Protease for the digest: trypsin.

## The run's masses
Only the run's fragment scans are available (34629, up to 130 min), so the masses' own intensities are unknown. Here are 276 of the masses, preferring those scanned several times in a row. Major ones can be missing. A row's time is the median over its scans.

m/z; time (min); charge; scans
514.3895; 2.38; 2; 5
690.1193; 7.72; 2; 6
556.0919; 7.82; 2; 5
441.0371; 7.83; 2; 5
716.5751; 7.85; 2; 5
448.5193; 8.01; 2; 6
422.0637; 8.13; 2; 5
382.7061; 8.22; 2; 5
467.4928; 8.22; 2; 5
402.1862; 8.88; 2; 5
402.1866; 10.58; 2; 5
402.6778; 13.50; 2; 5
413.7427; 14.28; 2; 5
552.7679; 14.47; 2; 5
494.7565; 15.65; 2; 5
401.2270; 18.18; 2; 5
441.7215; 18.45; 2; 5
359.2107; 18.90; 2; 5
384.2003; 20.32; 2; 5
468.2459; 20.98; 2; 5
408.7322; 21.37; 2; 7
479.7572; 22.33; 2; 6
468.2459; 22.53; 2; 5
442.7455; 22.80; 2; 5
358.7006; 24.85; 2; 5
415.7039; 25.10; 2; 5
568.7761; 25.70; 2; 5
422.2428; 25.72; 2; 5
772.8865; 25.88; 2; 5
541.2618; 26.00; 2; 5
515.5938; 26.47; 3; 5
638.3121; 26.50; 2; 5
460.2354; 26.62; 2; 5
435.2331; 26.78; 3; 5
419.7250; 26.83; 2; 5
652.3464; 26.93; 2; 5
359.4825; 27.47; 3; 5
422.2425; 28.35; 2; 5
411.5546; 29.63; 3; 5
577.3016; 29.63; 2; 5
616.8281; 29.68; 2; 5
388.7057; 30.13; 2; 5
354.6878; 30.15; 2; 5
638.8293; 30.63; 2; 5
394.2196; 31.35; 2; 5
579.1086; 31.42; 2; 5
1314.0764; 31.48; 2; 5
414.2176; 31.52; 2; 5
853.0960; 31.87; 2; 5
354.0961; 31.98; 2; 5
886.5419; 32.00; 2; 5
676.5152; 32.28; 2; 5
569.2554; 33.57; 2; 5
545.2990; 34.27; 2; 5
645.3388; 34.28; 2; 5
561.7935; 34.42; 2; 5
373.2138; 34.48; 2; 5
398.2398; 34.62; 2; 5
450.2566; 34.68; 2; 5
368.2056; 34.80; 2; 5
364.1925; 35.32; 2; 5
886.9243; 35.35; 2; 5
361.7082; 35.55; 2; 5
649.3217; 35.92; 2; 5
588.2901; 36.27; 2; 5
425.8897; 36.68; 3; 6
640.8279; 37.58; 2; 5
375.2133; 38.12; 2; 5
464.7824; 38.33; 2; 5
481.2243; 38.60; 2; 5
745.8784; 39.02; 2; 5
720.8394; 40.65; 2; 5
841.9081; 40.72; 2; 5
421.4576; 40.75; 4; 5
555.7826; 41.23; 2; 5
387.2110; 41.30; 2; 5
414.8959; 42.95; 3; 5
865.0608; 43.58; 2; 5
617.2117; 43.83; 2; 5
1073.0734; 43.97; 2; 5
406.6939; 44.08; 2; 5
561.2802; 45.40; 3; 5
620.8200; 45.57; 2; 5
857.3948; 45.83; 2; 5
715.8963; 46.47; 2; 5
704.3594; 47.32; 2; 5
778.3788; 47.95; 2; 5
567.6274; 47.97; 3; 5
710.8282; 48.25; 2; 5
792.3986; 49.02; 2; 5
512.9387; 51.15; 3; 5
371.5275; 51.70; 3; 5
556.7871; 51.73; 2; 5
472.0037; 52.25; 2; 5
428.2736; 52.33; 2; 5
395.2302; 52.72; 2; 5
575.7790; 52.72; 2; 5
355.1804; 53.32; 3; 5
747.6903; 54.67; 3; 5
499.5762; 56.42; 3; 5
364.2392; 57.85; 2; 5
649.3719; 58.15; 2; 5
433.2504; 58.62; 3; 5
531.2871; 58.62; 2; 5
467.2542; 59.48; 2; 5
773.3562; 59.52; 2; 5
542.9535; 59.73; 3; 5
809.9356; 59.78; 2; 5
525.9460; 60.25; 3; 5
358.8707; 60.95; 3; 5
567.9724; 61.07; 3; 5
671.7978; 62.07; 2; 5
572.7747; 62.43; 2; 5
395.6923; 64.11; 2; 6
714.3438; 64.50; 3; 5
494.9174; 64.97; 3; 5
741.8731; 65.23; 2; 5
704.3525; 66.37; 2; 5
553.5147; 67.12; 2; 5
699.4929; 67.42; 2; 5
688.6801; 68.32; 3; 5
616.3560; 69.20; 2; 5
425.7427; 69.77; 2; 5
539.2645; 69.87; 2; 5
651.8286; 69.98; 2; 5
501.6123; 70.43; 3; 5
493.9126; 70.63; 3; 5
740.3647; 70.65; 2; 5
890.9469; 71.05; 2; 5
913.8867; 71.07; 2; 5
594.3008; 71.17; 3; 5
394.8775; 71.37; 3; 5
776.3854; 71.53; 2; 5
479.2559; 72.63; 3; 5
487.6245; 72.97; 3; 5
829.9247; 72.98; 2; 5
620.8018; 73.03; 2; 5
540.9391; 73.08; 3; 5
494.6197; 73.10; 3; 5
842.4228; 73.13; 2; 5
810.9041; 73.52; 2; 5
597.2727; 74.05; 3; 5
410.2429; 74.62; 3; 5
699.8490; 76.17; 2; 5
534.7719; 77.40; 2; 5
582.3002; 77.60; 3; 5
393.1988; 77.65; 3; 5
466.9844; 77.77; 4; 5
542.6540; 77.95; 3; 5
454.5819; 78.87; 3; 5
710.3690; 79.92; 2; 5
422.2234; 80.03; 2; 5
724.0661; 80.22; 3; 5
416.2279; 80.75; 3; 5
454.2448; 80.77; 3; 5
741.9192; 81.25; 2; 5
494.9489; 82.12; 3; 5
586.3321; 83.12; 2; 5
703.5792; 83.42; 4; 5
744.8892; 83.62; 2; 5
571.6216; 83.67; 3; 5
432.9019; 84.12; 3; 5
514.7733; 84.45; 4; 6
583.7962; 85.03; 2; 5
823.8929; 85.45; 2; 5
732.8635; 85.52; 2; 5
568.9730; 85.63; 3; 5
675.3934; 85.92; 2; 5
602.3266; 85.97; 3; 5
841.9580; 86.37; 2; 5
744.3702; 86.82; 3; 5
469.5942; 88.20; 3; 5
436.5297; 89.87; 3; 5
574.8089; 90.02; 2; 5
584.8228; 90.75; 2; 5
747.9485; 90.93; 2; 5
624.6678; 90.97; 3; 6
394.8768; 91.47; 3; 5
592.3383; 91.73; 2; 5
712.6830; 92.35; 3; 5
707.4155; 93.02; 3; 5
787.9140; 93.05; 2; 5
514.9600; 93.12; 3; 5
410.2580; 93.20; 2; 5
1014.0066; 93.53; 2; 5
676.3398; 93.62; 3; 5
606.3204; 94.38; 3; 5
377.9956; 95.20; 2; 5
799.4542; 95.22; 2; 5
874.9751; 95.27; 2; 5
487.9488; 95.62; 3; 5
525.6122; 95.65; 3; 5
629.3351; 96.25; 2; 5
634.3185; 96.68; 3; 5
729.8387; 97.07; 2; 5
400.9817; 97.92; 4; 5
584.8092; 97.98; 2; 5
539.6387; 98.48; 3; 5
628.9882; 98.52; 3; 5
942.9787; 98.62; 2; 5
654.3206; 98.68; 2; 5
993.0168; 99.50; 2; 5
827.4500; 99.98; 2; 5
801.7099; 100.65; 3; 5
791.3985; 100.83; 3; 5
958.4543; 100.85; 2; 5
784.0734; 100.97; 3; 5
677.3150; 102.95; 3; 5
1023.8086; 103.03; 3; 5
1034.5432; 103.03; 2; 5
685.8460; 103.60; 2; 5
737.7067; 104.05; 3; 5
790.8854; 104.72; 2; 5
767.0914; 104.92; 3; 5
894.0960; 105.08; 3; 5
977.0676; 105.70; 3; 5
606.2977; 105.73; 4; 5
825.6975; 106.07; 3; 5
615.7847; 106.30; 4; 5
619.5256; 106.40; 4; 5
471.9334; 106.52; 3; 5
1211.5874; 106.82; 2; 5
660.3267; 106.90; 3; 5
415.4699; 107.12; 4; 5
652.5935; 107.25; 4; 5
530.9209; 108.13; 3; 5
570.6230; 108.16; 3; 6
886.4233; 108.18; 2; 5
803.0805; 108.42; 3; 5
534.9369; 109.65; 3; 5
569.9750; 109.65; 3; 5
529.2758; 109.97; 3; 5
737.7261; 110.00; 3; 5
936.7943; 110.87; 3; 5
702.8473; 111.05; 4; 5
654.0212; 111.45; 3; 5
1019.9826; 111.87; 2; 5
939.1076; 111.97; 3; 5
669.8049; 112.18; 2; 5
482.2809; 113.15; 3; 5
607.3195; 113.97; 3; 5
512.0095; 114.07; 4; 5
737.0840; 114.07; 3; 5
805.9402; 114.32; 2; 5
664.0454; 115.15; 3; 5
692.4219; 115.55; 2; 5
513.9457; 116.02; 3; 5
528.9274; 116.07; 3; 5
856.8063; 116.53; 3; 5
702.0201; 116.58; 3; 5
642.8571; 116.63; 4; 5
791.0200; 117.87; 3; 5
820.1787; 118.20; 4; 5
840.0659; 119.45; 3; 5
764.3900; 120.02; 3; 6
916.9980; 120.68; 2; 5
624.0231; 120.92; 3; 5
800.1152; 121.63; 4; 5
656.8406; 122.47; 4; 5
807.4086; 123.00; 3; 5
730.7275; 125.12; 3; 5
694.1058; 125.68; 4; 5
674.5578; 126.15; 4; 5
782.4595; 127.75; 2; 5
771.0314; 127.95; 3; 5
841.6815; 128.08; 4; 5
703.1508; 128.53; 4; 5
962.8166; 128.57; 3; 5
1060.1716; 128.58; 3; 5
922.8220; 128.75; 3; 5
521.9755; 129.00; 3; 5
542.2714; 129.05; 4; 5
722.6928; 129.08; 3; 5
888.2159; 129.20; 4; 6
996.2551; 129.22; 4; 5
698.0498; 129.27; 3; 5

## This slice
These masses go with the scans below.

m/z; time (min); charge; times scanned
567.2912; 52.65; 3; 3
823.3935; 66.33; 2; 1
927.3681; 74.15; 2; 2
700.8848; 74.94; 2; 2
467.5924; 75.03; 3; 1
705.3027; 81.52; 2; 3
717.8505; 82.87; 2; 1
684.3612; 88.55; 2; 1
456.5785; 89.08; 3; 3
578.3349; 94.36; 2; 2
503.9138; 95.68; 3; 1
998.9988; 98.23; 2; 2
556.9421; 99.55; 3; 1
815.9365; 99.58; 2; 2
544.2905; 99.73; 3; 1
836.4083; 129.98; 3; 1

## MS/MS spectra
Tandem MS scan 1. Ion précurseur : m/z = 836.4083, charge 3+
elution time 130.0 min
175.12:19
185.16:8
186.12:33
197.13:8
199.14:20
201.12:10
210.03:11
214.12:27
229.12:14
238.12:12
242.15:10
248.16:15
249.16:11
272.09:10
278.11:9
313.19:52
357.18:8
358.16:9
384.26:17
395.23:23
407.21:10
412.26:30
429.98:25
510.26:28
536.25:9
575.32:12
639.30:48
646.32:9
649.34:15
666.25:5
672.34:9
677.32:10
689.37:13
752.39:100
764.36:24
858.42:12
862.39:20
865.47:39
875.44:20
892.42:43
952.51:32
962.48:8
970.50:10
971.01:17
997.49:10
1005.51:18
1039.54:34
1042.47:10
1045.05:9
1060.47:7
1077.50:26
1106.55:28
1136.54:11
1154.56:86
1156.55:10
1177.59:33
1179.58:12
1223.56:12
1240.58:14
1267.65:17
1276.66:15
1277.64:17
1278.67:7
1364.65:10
Interpretation: VVNVYNWSDYIDSSIIEDFTK
Certainty: very strong, 99%
Peak assignments:
- internal VN-CO, 186.12
- b2, 199.14
- internal SI, 201.12
- internal VN, 214.12
- internal ID, 229.12
- y2, 248.16
- internal YN, 278.11
- b3, 313.19
- internal IED, 358.16
- a4, 384.26
- y3, 395.23
- b4, 412.26
- y4, 510.26
- b5, 575.32
- y5, 639.30
- b6-NH3, 672.34
- b6, 689.37
- y6, 752.39
- y13-H2O++, 764.36
- b7-NH3, 858.42
- y7, 865.47
- b7, 875.44
- y8, 952.51
- b8, 962.48
- y9, 1039.54
- b9-NH3, 1060.47
- b9, 1077.50
- y10, 1154.56
- y11, 1267.65

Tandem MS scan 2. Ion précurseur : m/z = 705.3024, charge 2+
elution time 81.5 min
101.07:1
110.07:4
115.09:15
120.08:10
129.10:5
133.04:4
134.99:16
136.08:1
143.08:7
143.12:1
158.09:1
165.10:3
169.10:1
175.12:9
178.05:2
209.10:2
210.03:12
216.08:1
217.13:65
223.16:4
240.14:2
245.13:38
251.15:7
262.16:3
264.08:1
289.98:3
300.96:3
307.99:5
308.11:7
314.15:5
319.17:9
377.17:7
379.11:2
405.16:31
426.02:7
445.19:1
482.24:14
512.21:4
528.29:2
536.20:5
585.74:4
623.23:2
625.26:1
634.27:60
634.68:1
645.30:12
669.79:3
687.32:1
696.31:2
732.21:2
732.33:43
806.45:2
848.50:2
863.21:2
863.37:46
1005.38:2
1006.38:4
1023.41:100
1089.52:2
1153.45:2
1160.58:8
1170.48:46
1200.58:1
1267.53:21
Interpretation: AAPFC[Carbamidomethyl]MSYYGSR
Certainty: very strong, 99%
Peak assignments:
- a2, 115.09
- Imm-F, 120.08
- Imm-C(cam), 133.04
- Imm-Y, 136.08
- b2, 143.08
- y1-NH3, 158.09
- internal AP, 169.10
- y1, 175.12
- internal PF-CO, 217.13
- b3, 240.14
- internal PF, 245.13
- y2, 262.16
- internal FC[Carbamidomethyl], 308.11
- y3, 319.17
- internal C[Carbamidomethyl]MS, 379.11
- internal PFC[Carbamidomethyl], 405.16
- y4, 482.24
- y8++, 512.21
- internal PFC[Carbamidomethyl]M, 536.20
- y9++, 585.74
- internal PFC[Carbamidomethyl]MS, 623.23
- y10-H2O++, 625.26
- y10++, 634.27
- y5, 645.30
- y11++, 669.79
- precursor-H2O++, 696.31
- y6, 732.33
- y7, 863.37
- y8-NH3, 1006.38
- y8, 1023.41
- y9-NH3, 1153.45
- y9, 1170.48
- y10, 1267.53

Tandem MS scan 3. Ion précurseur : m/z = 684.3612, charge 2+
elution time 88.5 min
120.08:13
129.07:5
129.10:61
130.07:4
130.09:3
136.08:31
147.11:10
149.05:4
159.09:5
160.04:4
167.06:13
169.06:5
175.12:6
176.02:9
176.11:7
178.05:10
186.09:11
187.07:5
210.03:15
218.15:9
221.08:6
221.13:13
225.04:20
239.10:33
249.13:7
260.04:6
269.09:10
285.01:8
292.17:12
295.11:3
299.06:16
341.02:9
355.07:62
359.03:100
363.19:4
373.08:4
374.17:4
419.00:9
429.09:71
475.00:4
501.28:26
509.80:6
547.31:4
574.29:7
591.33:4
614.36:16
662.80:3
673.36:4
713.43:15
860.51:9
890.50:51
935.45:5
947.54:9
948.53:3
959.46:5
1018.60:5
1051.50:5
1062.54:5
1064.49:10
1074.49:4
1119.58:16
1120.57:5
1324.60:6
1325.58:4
Interpretation: DAYKPFESLVAK
Certainty: very strong, 99%
Peak assignments:
- Imm-F, 120.08
- y1-H2O, 129.10
- y1-NH3, 130.09
- Imm-Y, 136.08
- y1, 147.11
- b2-H2O, 169.06
- b2, 187.07
- y2, 218.15
- internal PFE, 374.17
- y9++, 509.80
- internal PFESL, 574.29
- y10++, 591.33
- internal PFESLV, 673.36
- y8, 890.50
- y9, 1018.60
- b9, 1051.50

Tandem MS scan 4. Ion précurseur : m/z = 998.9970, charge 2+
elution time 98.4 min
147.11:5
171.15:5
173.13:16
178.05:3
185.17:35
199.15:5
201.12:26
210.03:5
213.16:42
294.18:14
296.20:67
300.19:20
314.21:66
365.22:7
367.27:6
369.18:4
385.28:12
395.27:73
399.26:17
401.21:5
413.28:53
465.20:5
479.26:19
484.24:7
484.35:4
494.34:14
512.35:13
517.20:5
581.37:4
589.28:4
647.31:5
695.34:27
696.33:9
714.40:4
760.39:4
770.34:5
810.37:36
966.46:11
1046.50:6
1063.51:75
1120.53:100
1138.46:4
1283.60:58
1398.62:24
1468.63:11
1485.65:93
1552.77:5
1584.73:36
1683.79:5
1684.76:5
Interpretation: VITVVSDYGPGVDSENAFK
Certainty: very strong, 99%
Peak assignments:
- y1, 147.11
- internal VV-CO, 171.15
- internal TV-CO, 173.13
- a2, 185.17
- internal VV, 199.15
- internal TV, 201.12
- b2, 213.16
- y2, 294.18
- b3-H2O, 296.20
- internal TVV, 300.19
- b3, 314.21
- y3, 365.22
- internal PGVD, 369.18
- a4, 385.28
- b4-H2O, 395.27
- internal VVSD, 401.21
- b4, 413.28
- y4, 479.26
- a5, 484.35
- b5-H2O, 494.34
- b5, 512.35
- b6-H2O, 581.37
- y6, 695.34
- b7, 714.40
- y7, 810.37
- y9, 966.46
- y10, 1063.51
- y11, 1120.53
- y12, 1283.60
- y13, 1398.62
- y14-NH3, 1468.63
- y14, 1485.65
- y15, 1584.73
- y16, 1683.79

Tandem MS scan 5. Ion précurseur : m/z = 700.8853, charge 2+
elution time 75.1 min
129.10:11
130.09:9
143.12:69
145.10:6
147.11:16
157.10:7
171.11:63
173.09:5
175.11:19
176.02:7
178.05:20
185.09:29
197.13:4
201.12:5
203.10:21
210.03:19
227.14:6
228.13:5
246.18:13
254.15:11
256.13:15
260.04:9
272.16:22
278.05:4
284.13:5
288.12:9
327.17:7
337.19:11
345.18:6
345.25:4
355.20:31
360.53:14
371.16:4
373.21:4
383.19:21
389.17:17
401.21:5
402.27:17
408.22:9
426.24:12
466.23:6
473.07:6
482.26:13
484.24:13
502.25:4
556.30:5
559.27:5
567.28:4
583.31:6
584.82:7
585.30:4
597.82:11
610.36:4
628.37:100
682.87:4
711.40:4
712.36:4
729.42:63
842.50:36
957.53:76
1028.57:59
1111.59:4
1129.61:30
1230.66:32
Interpretation: AVTTADLTPEGVVK
Certainty: very strong, 99%
Peak assignments:
- y1-H2O, 129.10
- y1-NH3, 130.09
- a2, 143.12
- internal TA-CO, 145.10
- y1, 147.11
- internal GV, 157.10
- b2, 171.11
- internal TA, 173.09
- internal TT-CO, 175.11
- internal TT-H2O, 185.09
- internal VT, 201.12
- internal TT, 203.10
- y2, 246.18
- b3-H2O, 254.15
- b3, 272.16
- internal PEG, 284.13
- internal TAD, 288.12
- y3, 345.25
- b4-H2O, 355.20
- b4, 373.21
- internal PEGV, 383.19
- internal TTAD, 389.17
- internal TADL, 401.21
- y4, 402.27
- b5-H2O, 426.24
- internal PEGVV, 482.26
- y11-H2O++, 556.30
- b6, 559.27
- y6-H2O, 610.36
- y6, 628.37
- y7-H2O, 711.40
- y7, 729.42
- y8, 842.50
- y9, 957.53
- y10, 1028.57
- y11-H2O, 1111.59
- y11, 1129.61
- y12, 1230.66

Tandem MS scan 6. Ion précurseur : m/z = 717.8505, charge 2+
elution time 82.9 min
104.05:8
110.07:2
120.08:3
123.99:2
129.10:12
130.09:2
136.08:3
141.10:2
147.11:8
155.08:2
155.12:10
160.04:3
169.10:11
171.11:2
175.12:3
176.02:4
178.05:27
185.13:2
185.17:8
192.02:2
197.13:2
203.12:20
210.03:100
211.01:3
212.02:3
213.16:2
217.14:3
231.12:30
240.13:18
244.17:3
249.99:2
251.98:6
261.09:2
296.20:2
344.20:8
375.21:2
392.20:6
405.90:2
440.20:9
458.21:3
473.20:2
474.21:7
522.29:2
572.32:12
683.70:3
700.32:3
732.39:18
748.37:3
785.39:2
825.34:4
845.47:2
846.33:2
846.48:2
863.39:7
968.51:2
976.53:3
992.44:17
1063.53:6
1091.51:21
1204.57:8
Interpretation: VMIVEDNELNMK
Certainty: very strong, 99%
Peak assignments:
- Imm-M, 104.05
- y1-H2O, 129.10
- y1-NH3, 130.09
- y1, 147.11
- a2, 203.12
- b2, 231.12
- b3, 344.20
- y3, 392.20
- b5, 572.32
- y6, 748.37
- y7, 863.39
- y8, 992.44
- y9, 1091.51

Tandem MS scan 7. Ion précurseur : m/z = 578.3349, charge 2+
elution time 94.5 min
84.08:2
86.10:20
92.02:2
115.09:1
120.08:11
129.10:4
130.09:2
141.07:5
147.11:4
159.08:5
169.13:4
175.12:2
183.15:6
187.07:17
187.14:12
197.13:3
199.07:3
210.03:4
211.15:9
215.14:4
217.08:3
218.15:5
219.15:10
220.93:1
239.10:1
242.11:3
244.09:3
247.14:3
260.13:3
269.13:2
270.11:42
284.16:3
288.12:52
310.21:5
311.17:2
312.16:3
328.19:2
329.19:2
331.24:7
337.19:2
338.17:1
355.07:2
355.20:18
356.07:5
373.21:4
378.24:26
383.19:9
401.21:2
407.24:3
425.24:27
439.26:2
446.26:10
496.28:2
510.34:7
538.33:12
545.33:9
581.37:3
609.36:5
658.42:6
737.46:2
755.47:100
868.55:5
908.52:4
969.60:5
Interpretation: ADTLPLVDIAK
Certainty: very strong, 99%
Peak assignments:
- Imm-K-NH3, 84.08
- Imm-L/I, 86.10
- y1-H2O, 129.10
- y1-NH3, 130.09
- y1, 147.11
- a2, 159.08
- internal LP-CO, 183.15
- b2, 187.07
- internal TL-CO, 187.14
- internal TL-H2O, 197.13
- internal DT-H2O, 199.07
- internal LP, 211.15
- internal TL, 215.14
- internal DT, 217.08
- y2, 218.15
- a3, 260.13
- b3-H2O, 270.11
- b3, 288.12
- internal PLV, 310.21
- internal LVD, 328.19
- y3, 331.24
- a4, 373.21
- y7++, 378.24
- b4-H2O, 383.19
- b4, 401.21
- internal PLVD, 425.24
- y4, 446.26
- internal PLVDI, 538.33
- y5, 545.33
- internal PLVDIA, 609.36
- y6, 658.42
- y7-H2O, 737.46
- y7, 755.47
- y8, 868.55
- y9, 969.60

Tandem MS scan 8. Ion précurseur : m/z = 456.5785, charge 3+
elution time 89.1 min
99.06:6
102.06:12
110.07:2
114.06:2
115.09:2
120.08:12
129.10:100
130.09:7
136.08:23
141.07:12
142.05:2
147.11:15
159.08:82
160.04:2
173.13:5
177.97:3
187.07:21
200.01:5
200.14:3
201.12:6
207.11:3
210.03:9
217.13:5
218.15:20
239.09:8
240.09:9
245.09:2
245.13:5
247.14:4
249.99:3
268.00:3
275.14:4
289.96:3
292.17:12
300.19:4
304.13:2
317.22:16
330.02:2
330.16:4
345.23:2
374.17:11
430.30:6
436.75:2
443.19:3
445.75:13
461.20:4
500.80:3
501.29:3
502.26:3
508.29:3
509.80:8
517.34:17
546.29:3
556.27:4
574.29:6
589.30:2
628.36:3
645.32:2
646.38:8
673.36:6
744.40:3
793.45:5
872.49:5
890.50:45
Same neutral mass as scan 3, in a different charge state. Recurring here: that scan's b2, y1, y2, y8 and y9++.
Interpretation: DAYKPFESLVAK
Certainty: very strong, 99%
Peak assignments:
- Imm-E, 102.06
- Imm-F, 120.08
- y1-H2O, 129.10
- y1-NH3, 130.09
- Imm-Y, 136.08
- y1, 147.11
- a2, 159.08
- b2, 187.07
- y2-H2O, 200.14
- y2-NH3, 201.12
- internal PF-CO, 217.13
- y2, 218.15
- internal PF, 245.13
- internal YK, 292.17
- y3-NH3, 300.19
- y3, 317.22
- internal ESL, 330.16
- internal PFE, 374.17
- y4, 430.30
- y8-H2O++, 436.75
- y8++, 445.75
- b4-NH3, 461.20
- y9-H2O++, 500.80
- y9-NH3++, 501.29
- internal KPFE, 502.26
- y9++, 509.80
- y5, 517.34
- internal PFESL, 574.29
- y6-H2O, 628.36
- y6, 646.38
- internal PFESLV, 673.36
- y7, 793.45
- y8-H2O, 872.49
- y8, 890.50

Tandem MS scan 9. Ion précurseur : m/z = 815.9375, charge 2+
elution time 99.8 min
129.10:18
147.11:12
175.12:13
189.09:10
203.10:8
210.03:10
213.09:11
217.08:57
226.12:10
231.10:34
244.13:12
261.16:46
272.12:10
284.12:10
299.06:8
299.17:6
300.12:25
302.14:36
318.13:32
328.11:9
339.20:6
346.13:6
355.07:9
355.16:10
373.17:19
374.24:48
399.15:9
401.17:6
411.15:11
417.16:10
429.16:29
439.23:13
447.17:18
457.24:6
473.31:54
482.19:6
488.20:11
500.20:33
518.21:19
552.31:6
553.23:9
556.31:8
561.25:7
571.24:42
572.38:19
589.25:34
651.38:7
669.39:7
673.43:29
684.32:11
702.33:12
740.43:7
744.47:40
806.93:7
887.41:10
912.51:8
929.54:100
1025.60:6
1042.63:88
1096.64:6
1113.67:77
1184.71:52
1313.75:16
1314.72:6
Interpretation: TDTEAALNAATVVLNK
Certainty: very strong, 99%
Peak assignments:
- y1-H2O, 129.10
- y1, 147.11
- a2, 189.09
- internal TE-CO, 203.10
- internal TE-H2O, 213.09
- b2, 217.08
- internal TE, 231.10
- y2-NH3, 244.13
- y2, 261.16
- internal EAA, 272.12
- internal TEA-H2O, 284.12
- internal ALN, 299.17
- b3-H2O, 300.12
- internal TEA, 302.14
- b3, 318.13
- internal DTE-H2O, 328.11
- internal DTE, 346.13
- internal TEAA, 373.17
- y3, 374.24
- internal DTEA, 417.16
- b4-H2O, 429.16
- b4, 447.17
- y4, 473.31
- b5-H2O, 500.20
- b5, 518.21
- a6, 561.25
- b6-H2O, 571.24
- y5, 572.38
- b6, 589.25
- y6, 673.43
- b7-H2O, 684.32
- b7, 702.33
- y7, 744.47
- precursor-H2O++, 806.93
- b9, 887.41
- y9-NH3, 912.51
- y9, 929.54
- y10-NH3, 1025.60
- y10, 1042.63
- y11-NH3, 1096.64
- y11, 1113.67
- y12, 1184.71
- y13, 1313.75

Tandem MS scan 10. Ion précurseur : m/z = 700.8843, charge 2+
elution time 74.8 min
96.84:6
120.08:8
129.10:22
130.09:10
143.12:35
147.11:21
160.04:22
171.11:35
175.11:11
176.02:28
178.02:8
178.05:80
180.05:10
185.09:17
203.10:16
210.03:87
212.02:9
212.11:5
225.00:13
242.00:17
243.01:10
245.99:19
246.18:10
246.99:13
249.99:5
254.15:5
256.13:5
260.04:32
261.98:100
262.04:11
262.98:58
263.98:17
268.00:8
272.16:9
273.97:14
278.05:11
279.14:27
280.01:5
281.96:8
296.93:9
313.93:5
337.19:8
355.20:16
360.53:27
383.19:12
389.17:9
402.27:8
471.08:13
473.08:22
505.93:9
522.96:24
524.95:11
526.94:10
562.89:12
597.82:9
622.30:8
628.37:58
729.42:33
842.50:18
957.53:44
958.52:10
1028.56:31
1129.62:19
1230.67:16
The same precursor as scan 5 and at about the same time. Recurring here: scan 5's y4, y6, y7, y8, y9, y10, y11 and y12.
Interpretation: AVTTADLTPEGVVK
Certainty: very strong, 99%
Peak assignments:
- y1-H2O, 129.10
- y1-NH3, 130.09
- a2, 143.12
- y1, 147.11
- b2, 171.11
- y2, 246.18
- b3-H2O, 254.15
- b3, 272.16
- b4-H2O, 355.20
- internal PEGV, 383.19
- internal TTAD, 389.17
- y4, 402.27
- y6, 628.37
- y7, 729.42
- y8, 842.50
- y9, 957.53
- y10, 1028.56
- y11, 1129.62
- y12, 1230.67

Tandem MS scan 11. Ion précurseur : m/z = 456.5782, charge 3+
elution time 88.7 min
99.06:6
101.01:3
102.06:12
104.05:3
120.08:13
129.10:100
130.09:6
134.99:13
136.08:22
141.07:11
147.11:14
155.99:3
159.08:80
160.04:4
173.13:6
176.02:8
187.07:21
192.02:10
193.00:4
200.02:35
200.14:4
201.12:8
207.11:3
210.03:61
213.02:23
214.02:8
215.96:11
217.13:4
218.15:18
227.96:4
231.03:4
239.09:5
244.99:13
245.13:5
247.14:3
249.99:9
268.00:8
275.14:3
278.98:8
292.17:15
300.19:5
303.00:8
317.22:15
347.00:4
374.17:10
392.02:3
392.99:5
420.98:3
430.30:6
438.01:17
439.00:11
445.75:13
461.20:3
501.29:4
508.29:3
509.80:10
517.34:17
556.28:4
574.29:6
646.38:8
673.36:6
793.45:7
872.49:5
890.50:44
Same precursor as scan 8 and at about the same time. The peaks in common include scan 8's y3, y4, y5, y6, y7, y8, y8++ and y9++.
Interpretation: DAYKPFESLVAK
Certainty: very strong, 99%
Peak assignments:
- Imm-E, 102.06
- Imm-F, 120.08
- y1-H2O, 129.10
- y1-NH3, 130.09
- Imm-Y, 136.08
- y1, 147.11
- a2, 159.08
- b2, 187.07
- y2-H2O, 200.14
- y2-NH3, 201.12
- y2, 218.15
- y3-NH3, 300.19
- y3, 317.22
- internal PFE, 374.17
- y4, 430.30
- y8++, 445.75
- b4-NH3, 461.20
- y9-NH3++, 501.29
- y9++, 509.80
- y5, 517.34
- internal PFESL, 574.29
- y6, 646.38
- internal PFESLV, 673.36
- y7, 793.45
- y8-H2O, 872.49
- y8, 890.50

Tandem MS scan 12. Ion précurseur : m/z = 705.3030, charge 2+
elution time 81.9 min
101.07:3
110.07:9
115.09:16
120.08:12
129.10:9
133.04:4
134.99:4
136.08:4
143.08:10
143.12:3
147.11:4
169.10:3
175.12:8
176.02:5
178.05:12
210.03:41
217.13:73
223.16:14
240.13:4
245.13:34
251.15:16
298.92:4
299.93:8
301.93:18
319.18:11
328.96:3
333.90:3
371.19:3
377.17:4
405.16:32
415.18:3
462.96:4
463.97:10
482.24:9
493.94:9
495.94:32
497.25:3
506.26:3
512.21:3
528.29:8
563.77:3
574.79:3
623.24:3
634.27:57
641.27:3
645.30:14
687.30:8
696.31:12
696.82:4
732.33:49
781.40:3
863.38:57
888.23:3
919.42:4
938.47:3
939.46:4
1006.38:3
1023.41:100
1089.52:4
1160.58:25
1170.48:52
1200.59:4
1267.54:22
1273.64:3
The same precursor as scan 2 and at about the same time. Shared peaks include scan 2's y5, y6, y7, y8, y8++, y9, y10 and y10++.
Interpretation: AAPFC[Carbamidomethyl]MSYYGSR
Certainty: very strong, 99%
Peak assignments:
- a2, 115.09
- Imm-F, 120.08
- Imm-C(cam), 133.04
- Imm-Y, 136.08
- b2, 143.08
- internal AP, 169.10
- y1, 175.12
- b3, 240.13
- y2-NH3, 245.13
- y3, 319.18
- internal PFC[Carbamidomethyl], 405.16
- y4, 482.24
- y8++, 512.21
- internal PFC[Carbamidomethyl]MS, 623.24
- y10++, 634.27
- y5, 645.30
- precursor-H2O++, 696.31
- y6, 732.33
- y7, 863.38
- y8-NH3, 1006.38
- y8, 1023.41
- y9, 1170.48
- y10, 1267.54

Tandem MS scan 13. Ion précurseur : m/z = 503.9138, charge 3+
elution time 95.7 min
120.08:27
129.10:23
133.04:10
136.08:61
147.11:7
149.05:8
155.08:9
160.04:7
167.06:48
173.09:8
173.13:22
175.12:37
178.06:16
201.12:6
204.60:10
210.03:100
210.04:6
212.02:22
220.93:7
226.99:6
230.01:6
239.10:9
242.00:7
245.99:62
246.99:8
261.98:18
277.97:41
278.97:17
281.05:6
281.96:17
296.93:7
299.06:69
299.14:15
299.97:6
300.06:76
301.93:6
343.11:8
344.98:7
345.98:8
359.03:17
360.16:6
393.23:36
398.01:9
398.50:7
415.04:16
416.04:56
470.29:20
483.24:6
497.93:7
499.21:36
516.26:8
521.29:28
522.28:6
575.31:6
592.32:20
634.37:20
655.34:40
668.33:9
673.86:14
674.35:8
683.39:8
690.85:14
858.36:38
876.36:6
Interpretation: EAC[Carbamidomethyl]RPFDLQAFR
Certainty: very strong, 99%
Peak assignments:
- Imm-F, 120.08
- Imm-C(cam), 133.04
- a2, 173.09
- y1, 175.12
- b3-H2O, 343.11
- internal PFD, 360.16
- y3, 393.23
- b4-H2O, 499.21
- y4, 521.29
- y9++, 575.31
- y5, 634.37
- y10++, 655.34
- y11++, 690.85
- b7-H2O, 858.36
- b7, 876.36

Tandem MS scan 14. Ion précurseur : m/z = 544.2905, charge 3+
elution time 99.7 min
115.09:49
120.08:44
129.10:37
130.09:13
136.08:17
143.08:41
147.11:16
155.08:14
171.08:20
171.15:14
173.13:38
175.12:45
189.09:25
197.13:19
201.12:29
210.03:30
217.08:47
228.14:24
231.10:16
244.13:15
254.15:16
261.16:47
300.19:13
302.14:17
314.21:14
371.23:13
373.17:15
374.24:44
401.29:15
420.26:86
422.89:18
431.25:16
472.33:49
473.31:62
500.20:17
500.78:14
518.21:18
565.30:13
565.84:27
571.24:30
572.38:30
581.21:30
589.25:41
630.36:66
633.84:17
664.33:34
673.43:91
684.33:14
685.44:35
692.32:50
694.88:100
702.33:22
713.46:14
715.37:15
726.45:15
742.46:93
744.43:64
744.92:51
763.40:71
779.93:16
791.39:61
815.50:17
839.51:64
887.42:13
Same neutral mass as scan 9, at another charge and at about the same time. Shared peaks include that scan's b6, b7, y1, y2, y3, y4, y5 and y6.
Interpretation: TDTEAALNAATVVLNK
Certainty: strong, 90%
Peak assignments:
- y1-H2O, 129.10
- y1-NH3, 130.09
- y1, 147.11
- a2, 189.09
- b2, 217.08
- y2-NH3, 244.13
- y2, 261.16
- internal TVV, 300.19
- internal TEA, 302.14
- internal ATVV, 371.23
- internal TEAA, 373.17
- y3, 374.24
- y4, 473.31
- b5-H2O, 500.20
- b5, 518.21
- b6-H2O, 571.24
- y5, 572.38
- b6, 589.25
- y6, 673.43
- b7-H2O, 684.33
- b7, 702.33
- y7-H2O, 726.45
- y8, 815.50

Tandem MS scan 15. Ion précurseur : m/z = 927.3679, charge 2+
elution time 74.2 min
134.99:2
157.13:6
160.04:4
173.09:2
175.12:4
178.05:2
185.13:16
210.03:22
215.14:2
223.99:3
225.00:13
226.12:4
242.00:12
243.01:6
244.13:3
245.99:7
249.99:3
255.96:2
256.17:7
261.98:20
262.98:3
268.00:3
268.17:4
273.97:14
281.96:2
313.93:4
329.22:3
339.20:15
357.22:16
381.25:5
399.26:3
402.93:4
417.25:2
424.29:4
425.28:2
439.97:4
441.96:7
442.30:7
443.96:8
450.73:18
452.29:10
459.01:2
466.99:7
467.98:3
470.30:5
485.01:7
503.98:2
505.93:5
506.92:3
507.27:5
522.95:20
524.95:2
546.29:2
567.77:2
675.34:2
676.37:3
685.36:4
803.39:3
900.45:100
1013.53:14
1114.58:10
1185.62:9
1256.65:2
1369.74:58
Interpretation: no reliable match

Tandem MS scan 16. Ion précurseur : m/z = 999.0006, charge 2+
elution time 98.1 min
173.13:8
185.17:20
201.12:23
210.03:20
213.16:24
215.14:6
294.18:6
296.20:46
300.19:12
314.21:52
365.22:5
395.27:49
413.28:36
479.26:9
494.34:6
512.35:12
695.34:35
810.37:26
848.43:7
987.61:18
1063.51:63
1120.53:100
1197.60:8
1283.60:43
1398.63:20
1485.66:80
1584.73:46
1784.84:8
The same precursor as scan 4 and at about the same time. Shared peaks include scan 4's y6, y7, y10, y11, y12, y13, y14 and y15.
Interpretation: VITVVSDYGPGVDSENAFK
Certainty: very strong, 99%
Peak assignments:
- internal TV-CO, 173.13
- a2, 185.17
- internal TV, 201.12
- b2, 213.16
- internal IT, 215.14
- y2, 294.18
- b3-H2O, 296.20
- internal TVV, 300.19
- b3, 314.21
- y3, 365.22
- b4-H2O, 395.27
- b4, 413.28
- y4, 479.26
- b5-H2O, 494.34
- b5, 512.35
- y6, 695.34
- y7, 810.37
- y10, 1063.51
- y11, 1120.53
- y12, 1283.60
- y13, 1398.63
- y14, 1485.66
- y15, 1584.73
- y17, 1784.84

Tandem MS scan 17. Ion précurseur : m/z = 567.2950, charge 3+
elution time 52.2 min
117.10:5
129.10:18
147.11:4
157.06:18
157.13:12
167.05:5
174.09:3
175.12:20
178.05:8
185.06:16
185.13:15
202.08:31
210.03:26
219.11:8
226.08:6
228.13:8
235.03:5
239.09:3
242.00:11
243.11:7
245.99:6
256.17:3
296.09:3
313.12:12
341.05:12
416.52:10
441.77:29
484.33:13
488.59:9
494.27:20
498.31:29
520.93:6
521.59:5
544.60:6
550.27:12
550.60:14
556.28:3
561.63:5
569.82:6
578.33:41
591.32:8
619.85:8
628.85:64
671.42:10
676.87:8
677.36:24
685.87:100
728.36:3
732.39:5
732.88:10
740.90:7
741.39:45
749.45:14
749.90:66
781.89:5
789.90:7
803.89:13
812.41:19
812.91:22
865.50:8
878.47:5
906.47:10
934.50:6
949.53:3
Interpretation: SNQNTC[Carbamidomethyl]INQRPLVR
Certainty: very strong, 99%
Peak assignments:
- a2, 174.09
- y1, 175.12
- b2-NH3, 185.06
- b2, 202.08
- internal IN, 228.13
- internal NQ, 243.11
- b3-NH3, 313.12
- y7++, 441.77
- y4, 484.33
- y8++, 498.31
- y9-NH3++, 569.82
- y9++, 578.33
- y10-H2O++, 619.85
- y10++, 628.85
- y11-H2O++, 676.87
- y11-NH3++, 677.36
- y11++, 685.87
- y12-H2O++, 740.90
- y12-NH3++, 741.39
- y12++, 749.90
- y7-NH3, 865.50

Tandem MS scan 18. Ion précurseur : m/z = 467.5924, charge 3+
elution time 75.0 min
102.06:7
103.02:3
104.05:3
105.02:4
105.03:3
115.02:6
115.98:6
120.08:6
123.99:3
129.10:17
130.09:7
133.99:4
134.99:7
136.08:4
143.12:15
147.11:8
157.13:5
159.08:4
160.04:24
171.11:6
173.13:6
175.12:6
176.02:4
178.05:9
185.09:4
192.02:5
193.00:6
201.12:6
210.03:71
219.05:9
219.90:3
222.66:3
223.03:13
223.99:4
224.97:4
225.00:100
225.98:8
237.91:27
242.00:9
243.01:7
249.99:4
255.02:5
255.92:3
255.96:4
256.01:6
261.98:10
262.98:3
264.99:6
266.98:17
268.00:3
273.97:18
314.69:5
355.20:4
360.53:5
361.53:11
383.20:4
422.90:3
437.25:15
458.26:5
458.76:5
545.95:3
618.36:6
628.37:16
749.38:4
The same neutral mass as scan 5, in a different charge state and at about the same time. Shared peaks include scan 5's b2, y1 and y6.
Interpretation: AVTTADLTPEGVVK
Certainty: strong, 90%
Peak assignments:
- Imm-E, 102.06
- y1-H2O, 129.10
- y1-NH3, 130.09
- a2, 143.12
- y1, 147.11
- b2, 171.11
- y3++, 173.13
- y6++, 314.69
- b4-H2O, 355.20
- y6, 628.37

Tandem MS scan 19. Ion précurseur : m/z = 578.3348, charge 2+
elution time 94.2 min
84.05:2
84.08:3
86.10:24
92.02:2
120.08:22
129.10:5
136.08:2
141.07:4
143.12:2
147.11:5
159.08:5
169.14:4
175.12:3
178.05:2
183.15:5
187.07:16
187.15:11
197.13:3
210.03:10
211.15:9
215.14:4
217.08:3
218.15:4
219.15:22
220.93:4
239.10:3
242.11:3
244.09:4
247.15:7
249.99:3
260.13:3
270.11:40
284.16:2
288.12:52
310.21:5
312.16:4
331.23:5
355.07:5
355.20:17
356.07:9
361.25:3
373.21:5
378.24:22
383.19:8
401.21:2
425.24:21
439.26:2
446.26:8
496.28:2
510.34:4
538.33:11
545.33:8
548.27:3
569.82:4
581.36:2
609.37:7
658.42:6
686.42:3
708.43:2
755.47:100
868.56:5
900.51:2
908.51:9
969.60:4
The same precursor as scan 7 and at about the same time. Recurring here: scan 7's y3, y4, y5, y6, y7, y7++, y8 and y9.
Interpretation: ADTLPLVDIAK
Certainty: very strong, 99%
Peak assignments:
- Imm-K-NH3, 84.08
- Imm-L/I, 86.10
- y1-H2O, 129.10
- y1, 147.11
- a2, 159.08
- internal LP-CO, 183.15
- b2, 187.07
- internal TL-CO, 187.15
- internal TL-H2O, 197.13
- internal LP, 211.15
- internal TL, 215.14
- internal DT, 217.08
- y2, 218.15
- a3, 260.13
- b3-H2O, 270.11
- b3, 288.12
- internal PLV, 310.21
- y3, 331.23
- a4, 373.21
- y7++, 378.24
- b4-H2O, 383.19
- b4, 401.21
- internal PLVD, 425.24
- y4, 446.26
- internal PLVDI, 538.33
- y5, 545.33
- precursor-NH3++, 569.82
- internal PLVDIA, 609.37
- y6, 658.42
- y7, 755.47
- y8, 868.56
- y9, 969.60

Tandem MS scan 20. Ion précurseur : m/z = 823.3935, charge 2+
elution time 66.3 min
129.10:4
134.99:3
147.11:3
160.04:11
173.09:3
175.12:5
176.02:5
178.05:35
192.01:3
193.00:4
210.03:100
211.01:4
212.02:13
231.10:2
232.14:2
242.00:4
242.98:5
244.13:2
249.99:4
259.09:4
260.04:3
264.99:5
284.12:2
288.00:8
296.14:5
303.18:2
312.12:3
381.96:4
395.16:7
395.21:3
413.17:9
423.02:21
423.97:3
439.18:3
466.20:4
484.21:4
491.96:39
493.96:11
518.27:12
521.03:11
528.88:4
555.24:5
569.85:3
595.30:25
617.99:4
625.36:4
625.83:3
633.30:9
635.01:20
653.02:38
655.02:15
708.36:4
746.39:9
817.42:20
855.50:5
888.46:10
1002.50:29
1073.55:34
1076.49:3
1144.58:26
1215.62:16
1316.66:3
Interpretation: EEATAAANAALDSQAGR
Certainty: very strong, 99%
Peak assignments:
- y1, 175.12
- a2, 231.10
- y2, 232.14
- internal ATA, 244.13
- b2, 259.09
- y3, 303.18
- b3-H2O, 312.12
- b4-H2O, 413.17
- b5-H2O, 484.21
- y5, 518.27
- b6-H2O, 555.24
- y6, 633.30
- y7, 746.39
- y8, 817.42
- y9, 888.46
- y10, 1002.50
- y11, 1073.55
- y12, 1144.58
- y13, 1215.62
- y14, 1316.66

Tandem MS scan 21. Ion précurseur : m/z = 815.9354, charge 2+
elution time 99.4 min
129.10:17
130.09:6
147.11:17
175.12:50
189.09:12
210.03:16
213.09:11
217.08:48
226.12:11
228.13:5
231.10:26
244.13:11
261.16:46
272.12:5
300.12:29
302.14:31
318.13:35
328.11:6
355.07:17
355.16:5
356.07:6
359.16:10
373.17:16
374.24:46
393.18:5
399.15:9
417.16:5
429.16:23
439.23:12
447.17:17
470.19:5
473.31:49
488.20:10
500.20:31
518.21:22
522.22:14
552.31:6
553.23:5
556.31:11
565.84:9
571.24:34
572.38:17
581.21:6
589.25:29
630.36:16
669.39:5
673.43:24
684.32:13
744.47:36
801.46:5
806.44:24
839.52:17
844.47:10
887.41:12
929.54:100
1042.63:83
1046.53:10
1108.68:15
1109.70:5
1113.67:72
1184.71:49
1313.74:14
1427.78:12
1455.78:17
Same precursor as scan 9 and at about the same time. Recurring here: that scan's y5, y6, y7, y9, y10, y11, y12 and y13.
Interpretation: TDTEAALNAATVVLNK
Certainty: very strong, 99%
Peak assignments:
- y1-H2O, 129.10
- y1-NH3, 130.09
- y1, 147.11
- a2, 189.09
- internal TE-H2O, 213.09
- b2, 217.08
- internal LN, 228.13
- internal TE, 231.10
- y2-NH3, 244.13
- y2, 261.16
- internal EAA, 272.12
- b3-H2O, 300.12
- internal TEA, 302.14
- b3, 318.13
- internal TEAA, 373.17
- y3, 374.24
- internal DTEA, 417.16
- b4-H2O, 429.16
- b4, 447.17
- y4, 473.31
- b5-H2O, 500.20
- b5, 518.21
- b6-H2O, 571.24
- y5, 572.38
- b6, 589.25
- y6, 673.43
- b7-H2O, 684.32
- y7, 744.47
- b9, 887.41
- y9, 929.54
- y10, 1042.63
- y11, 1113.67
- y12, 1184.71
- y13, 1313.74

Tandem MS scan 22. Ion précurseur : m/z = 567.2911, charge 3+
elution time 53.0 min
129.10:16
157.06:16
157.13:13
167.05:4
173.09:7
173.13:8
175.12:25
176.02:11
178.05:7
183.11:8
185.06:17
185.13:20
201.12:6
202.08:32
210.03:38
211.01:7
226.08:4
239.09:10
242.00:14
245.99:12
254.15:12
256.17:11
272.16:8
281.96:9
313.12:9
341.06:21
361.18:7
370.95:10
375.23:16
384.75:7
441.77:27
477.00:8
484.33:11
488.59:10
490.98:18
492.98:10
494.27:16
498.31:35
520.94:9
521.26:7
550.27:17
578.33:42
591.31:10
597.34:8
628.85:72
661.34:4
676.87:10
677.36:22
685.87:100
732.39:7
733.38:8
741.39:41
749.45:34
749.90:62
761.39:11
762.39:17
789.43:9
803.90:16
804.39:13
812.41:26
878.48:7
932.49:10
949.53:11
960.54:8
Same precursor as scan 17. Shared peaks include that scan's y1, y4, y7++, y8++, y9++, y10++, y11++ and y12++.
Interpretation: SNQNTC[Carbamidomethyl]INQRPLVR
Certainty: very strong, 99%
Peak assignments:
- y1, 175.12
- b2-NH3, 185.06
- b2, 202.08
- b3-NH3, 313.12
- y6++, 384.75
- y7++, 441.77
- y4, 484.33
- y8++, 498.31
- y9++, 578.33
- y10++, 628.85
- y11-H2O++, 676.87
- y11-NH3++, 677.36
- y11++, 685.87
- y12-NH3++, 741.39
- y12++, 749.90

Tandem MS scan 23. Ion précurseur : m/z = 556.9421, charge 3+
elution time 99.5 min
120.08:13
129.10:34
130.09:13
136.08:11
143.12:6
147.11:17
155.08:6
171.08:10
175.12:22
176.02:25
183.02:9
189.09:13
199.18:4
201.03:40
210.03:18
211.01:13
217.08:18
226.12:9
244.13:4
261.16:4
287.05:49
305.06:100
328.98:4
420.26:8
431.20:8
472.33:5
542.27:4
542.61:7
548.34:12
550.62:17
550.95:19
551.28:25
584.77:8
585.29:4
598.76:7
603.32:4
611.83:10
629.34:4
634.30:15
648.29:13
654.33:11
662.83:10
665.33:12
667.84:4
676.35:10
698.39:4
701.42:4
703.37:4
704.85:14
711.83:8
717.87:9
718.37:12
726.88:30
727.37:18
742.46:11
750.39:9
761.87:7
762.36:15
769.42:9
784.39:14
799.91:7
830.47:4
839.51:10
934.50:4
Interpretation: TDTEAALNAATVVLNK, carrying a calcium ion in place of two protons (+37.947 Da) at an undetermined site
Certainty: very weak, 35%
Peak assignments:
- y1-H2O, 129.10
- y1-NH3, 130.09
- y1, 147.11
- a2, 189.09
- b2, 217.08
- y2-NH3, 244.13
- y2, 261.16
- y11-H2O++, 548.34
- precursor-H2O+++, 550.95
- precursor-H2O+++ isotope, 551.28
- y13-NH3++, 667.84
- y13++, 676.35
- y14-H2O++, 717.87
- y14-NH3++, 718.37
- y14++, 726.88
- y15++, 784.39

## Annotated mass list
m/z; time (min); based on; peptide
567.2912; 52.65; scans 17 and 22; SNQNTC[Carbamidomethyl]INQRPLVR
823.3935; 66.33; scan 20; EEATAAANAALDSQAGR
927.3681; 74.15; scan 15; unknown
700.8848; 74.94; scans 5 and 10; AVTTADLTPEGVVK
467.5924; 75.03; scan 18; AVTTADLTPEGVVK
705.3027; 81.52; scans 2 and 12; AAPFC[Carbamidomethyl]MSYYGSR
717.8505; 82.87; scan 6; VMIVEDNELNMK
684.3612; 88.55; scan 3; DAYKPFESLVAK
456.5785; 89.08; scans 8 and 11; DAYKPFESLVAK
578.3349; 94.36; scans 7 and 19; ADTLPLVDIAK
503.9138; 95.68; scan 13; EAC[Carbamidomethyl]RPFDLQAFR
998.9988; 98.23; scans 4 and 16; VITVVSDYGPGVDSENAFK
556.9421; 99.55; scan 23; TDTEAALNAATVVLNK + a calcium ion in place of two protons (+37.947 Da) (site open) (only a guess)
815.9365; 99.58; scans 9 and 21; TDTEAALNAATVVLNK
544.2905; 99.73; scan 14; TDTEAALNAATVVLNK
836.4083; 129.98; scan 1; VVNVYNWSDYIDSSIIEDFTK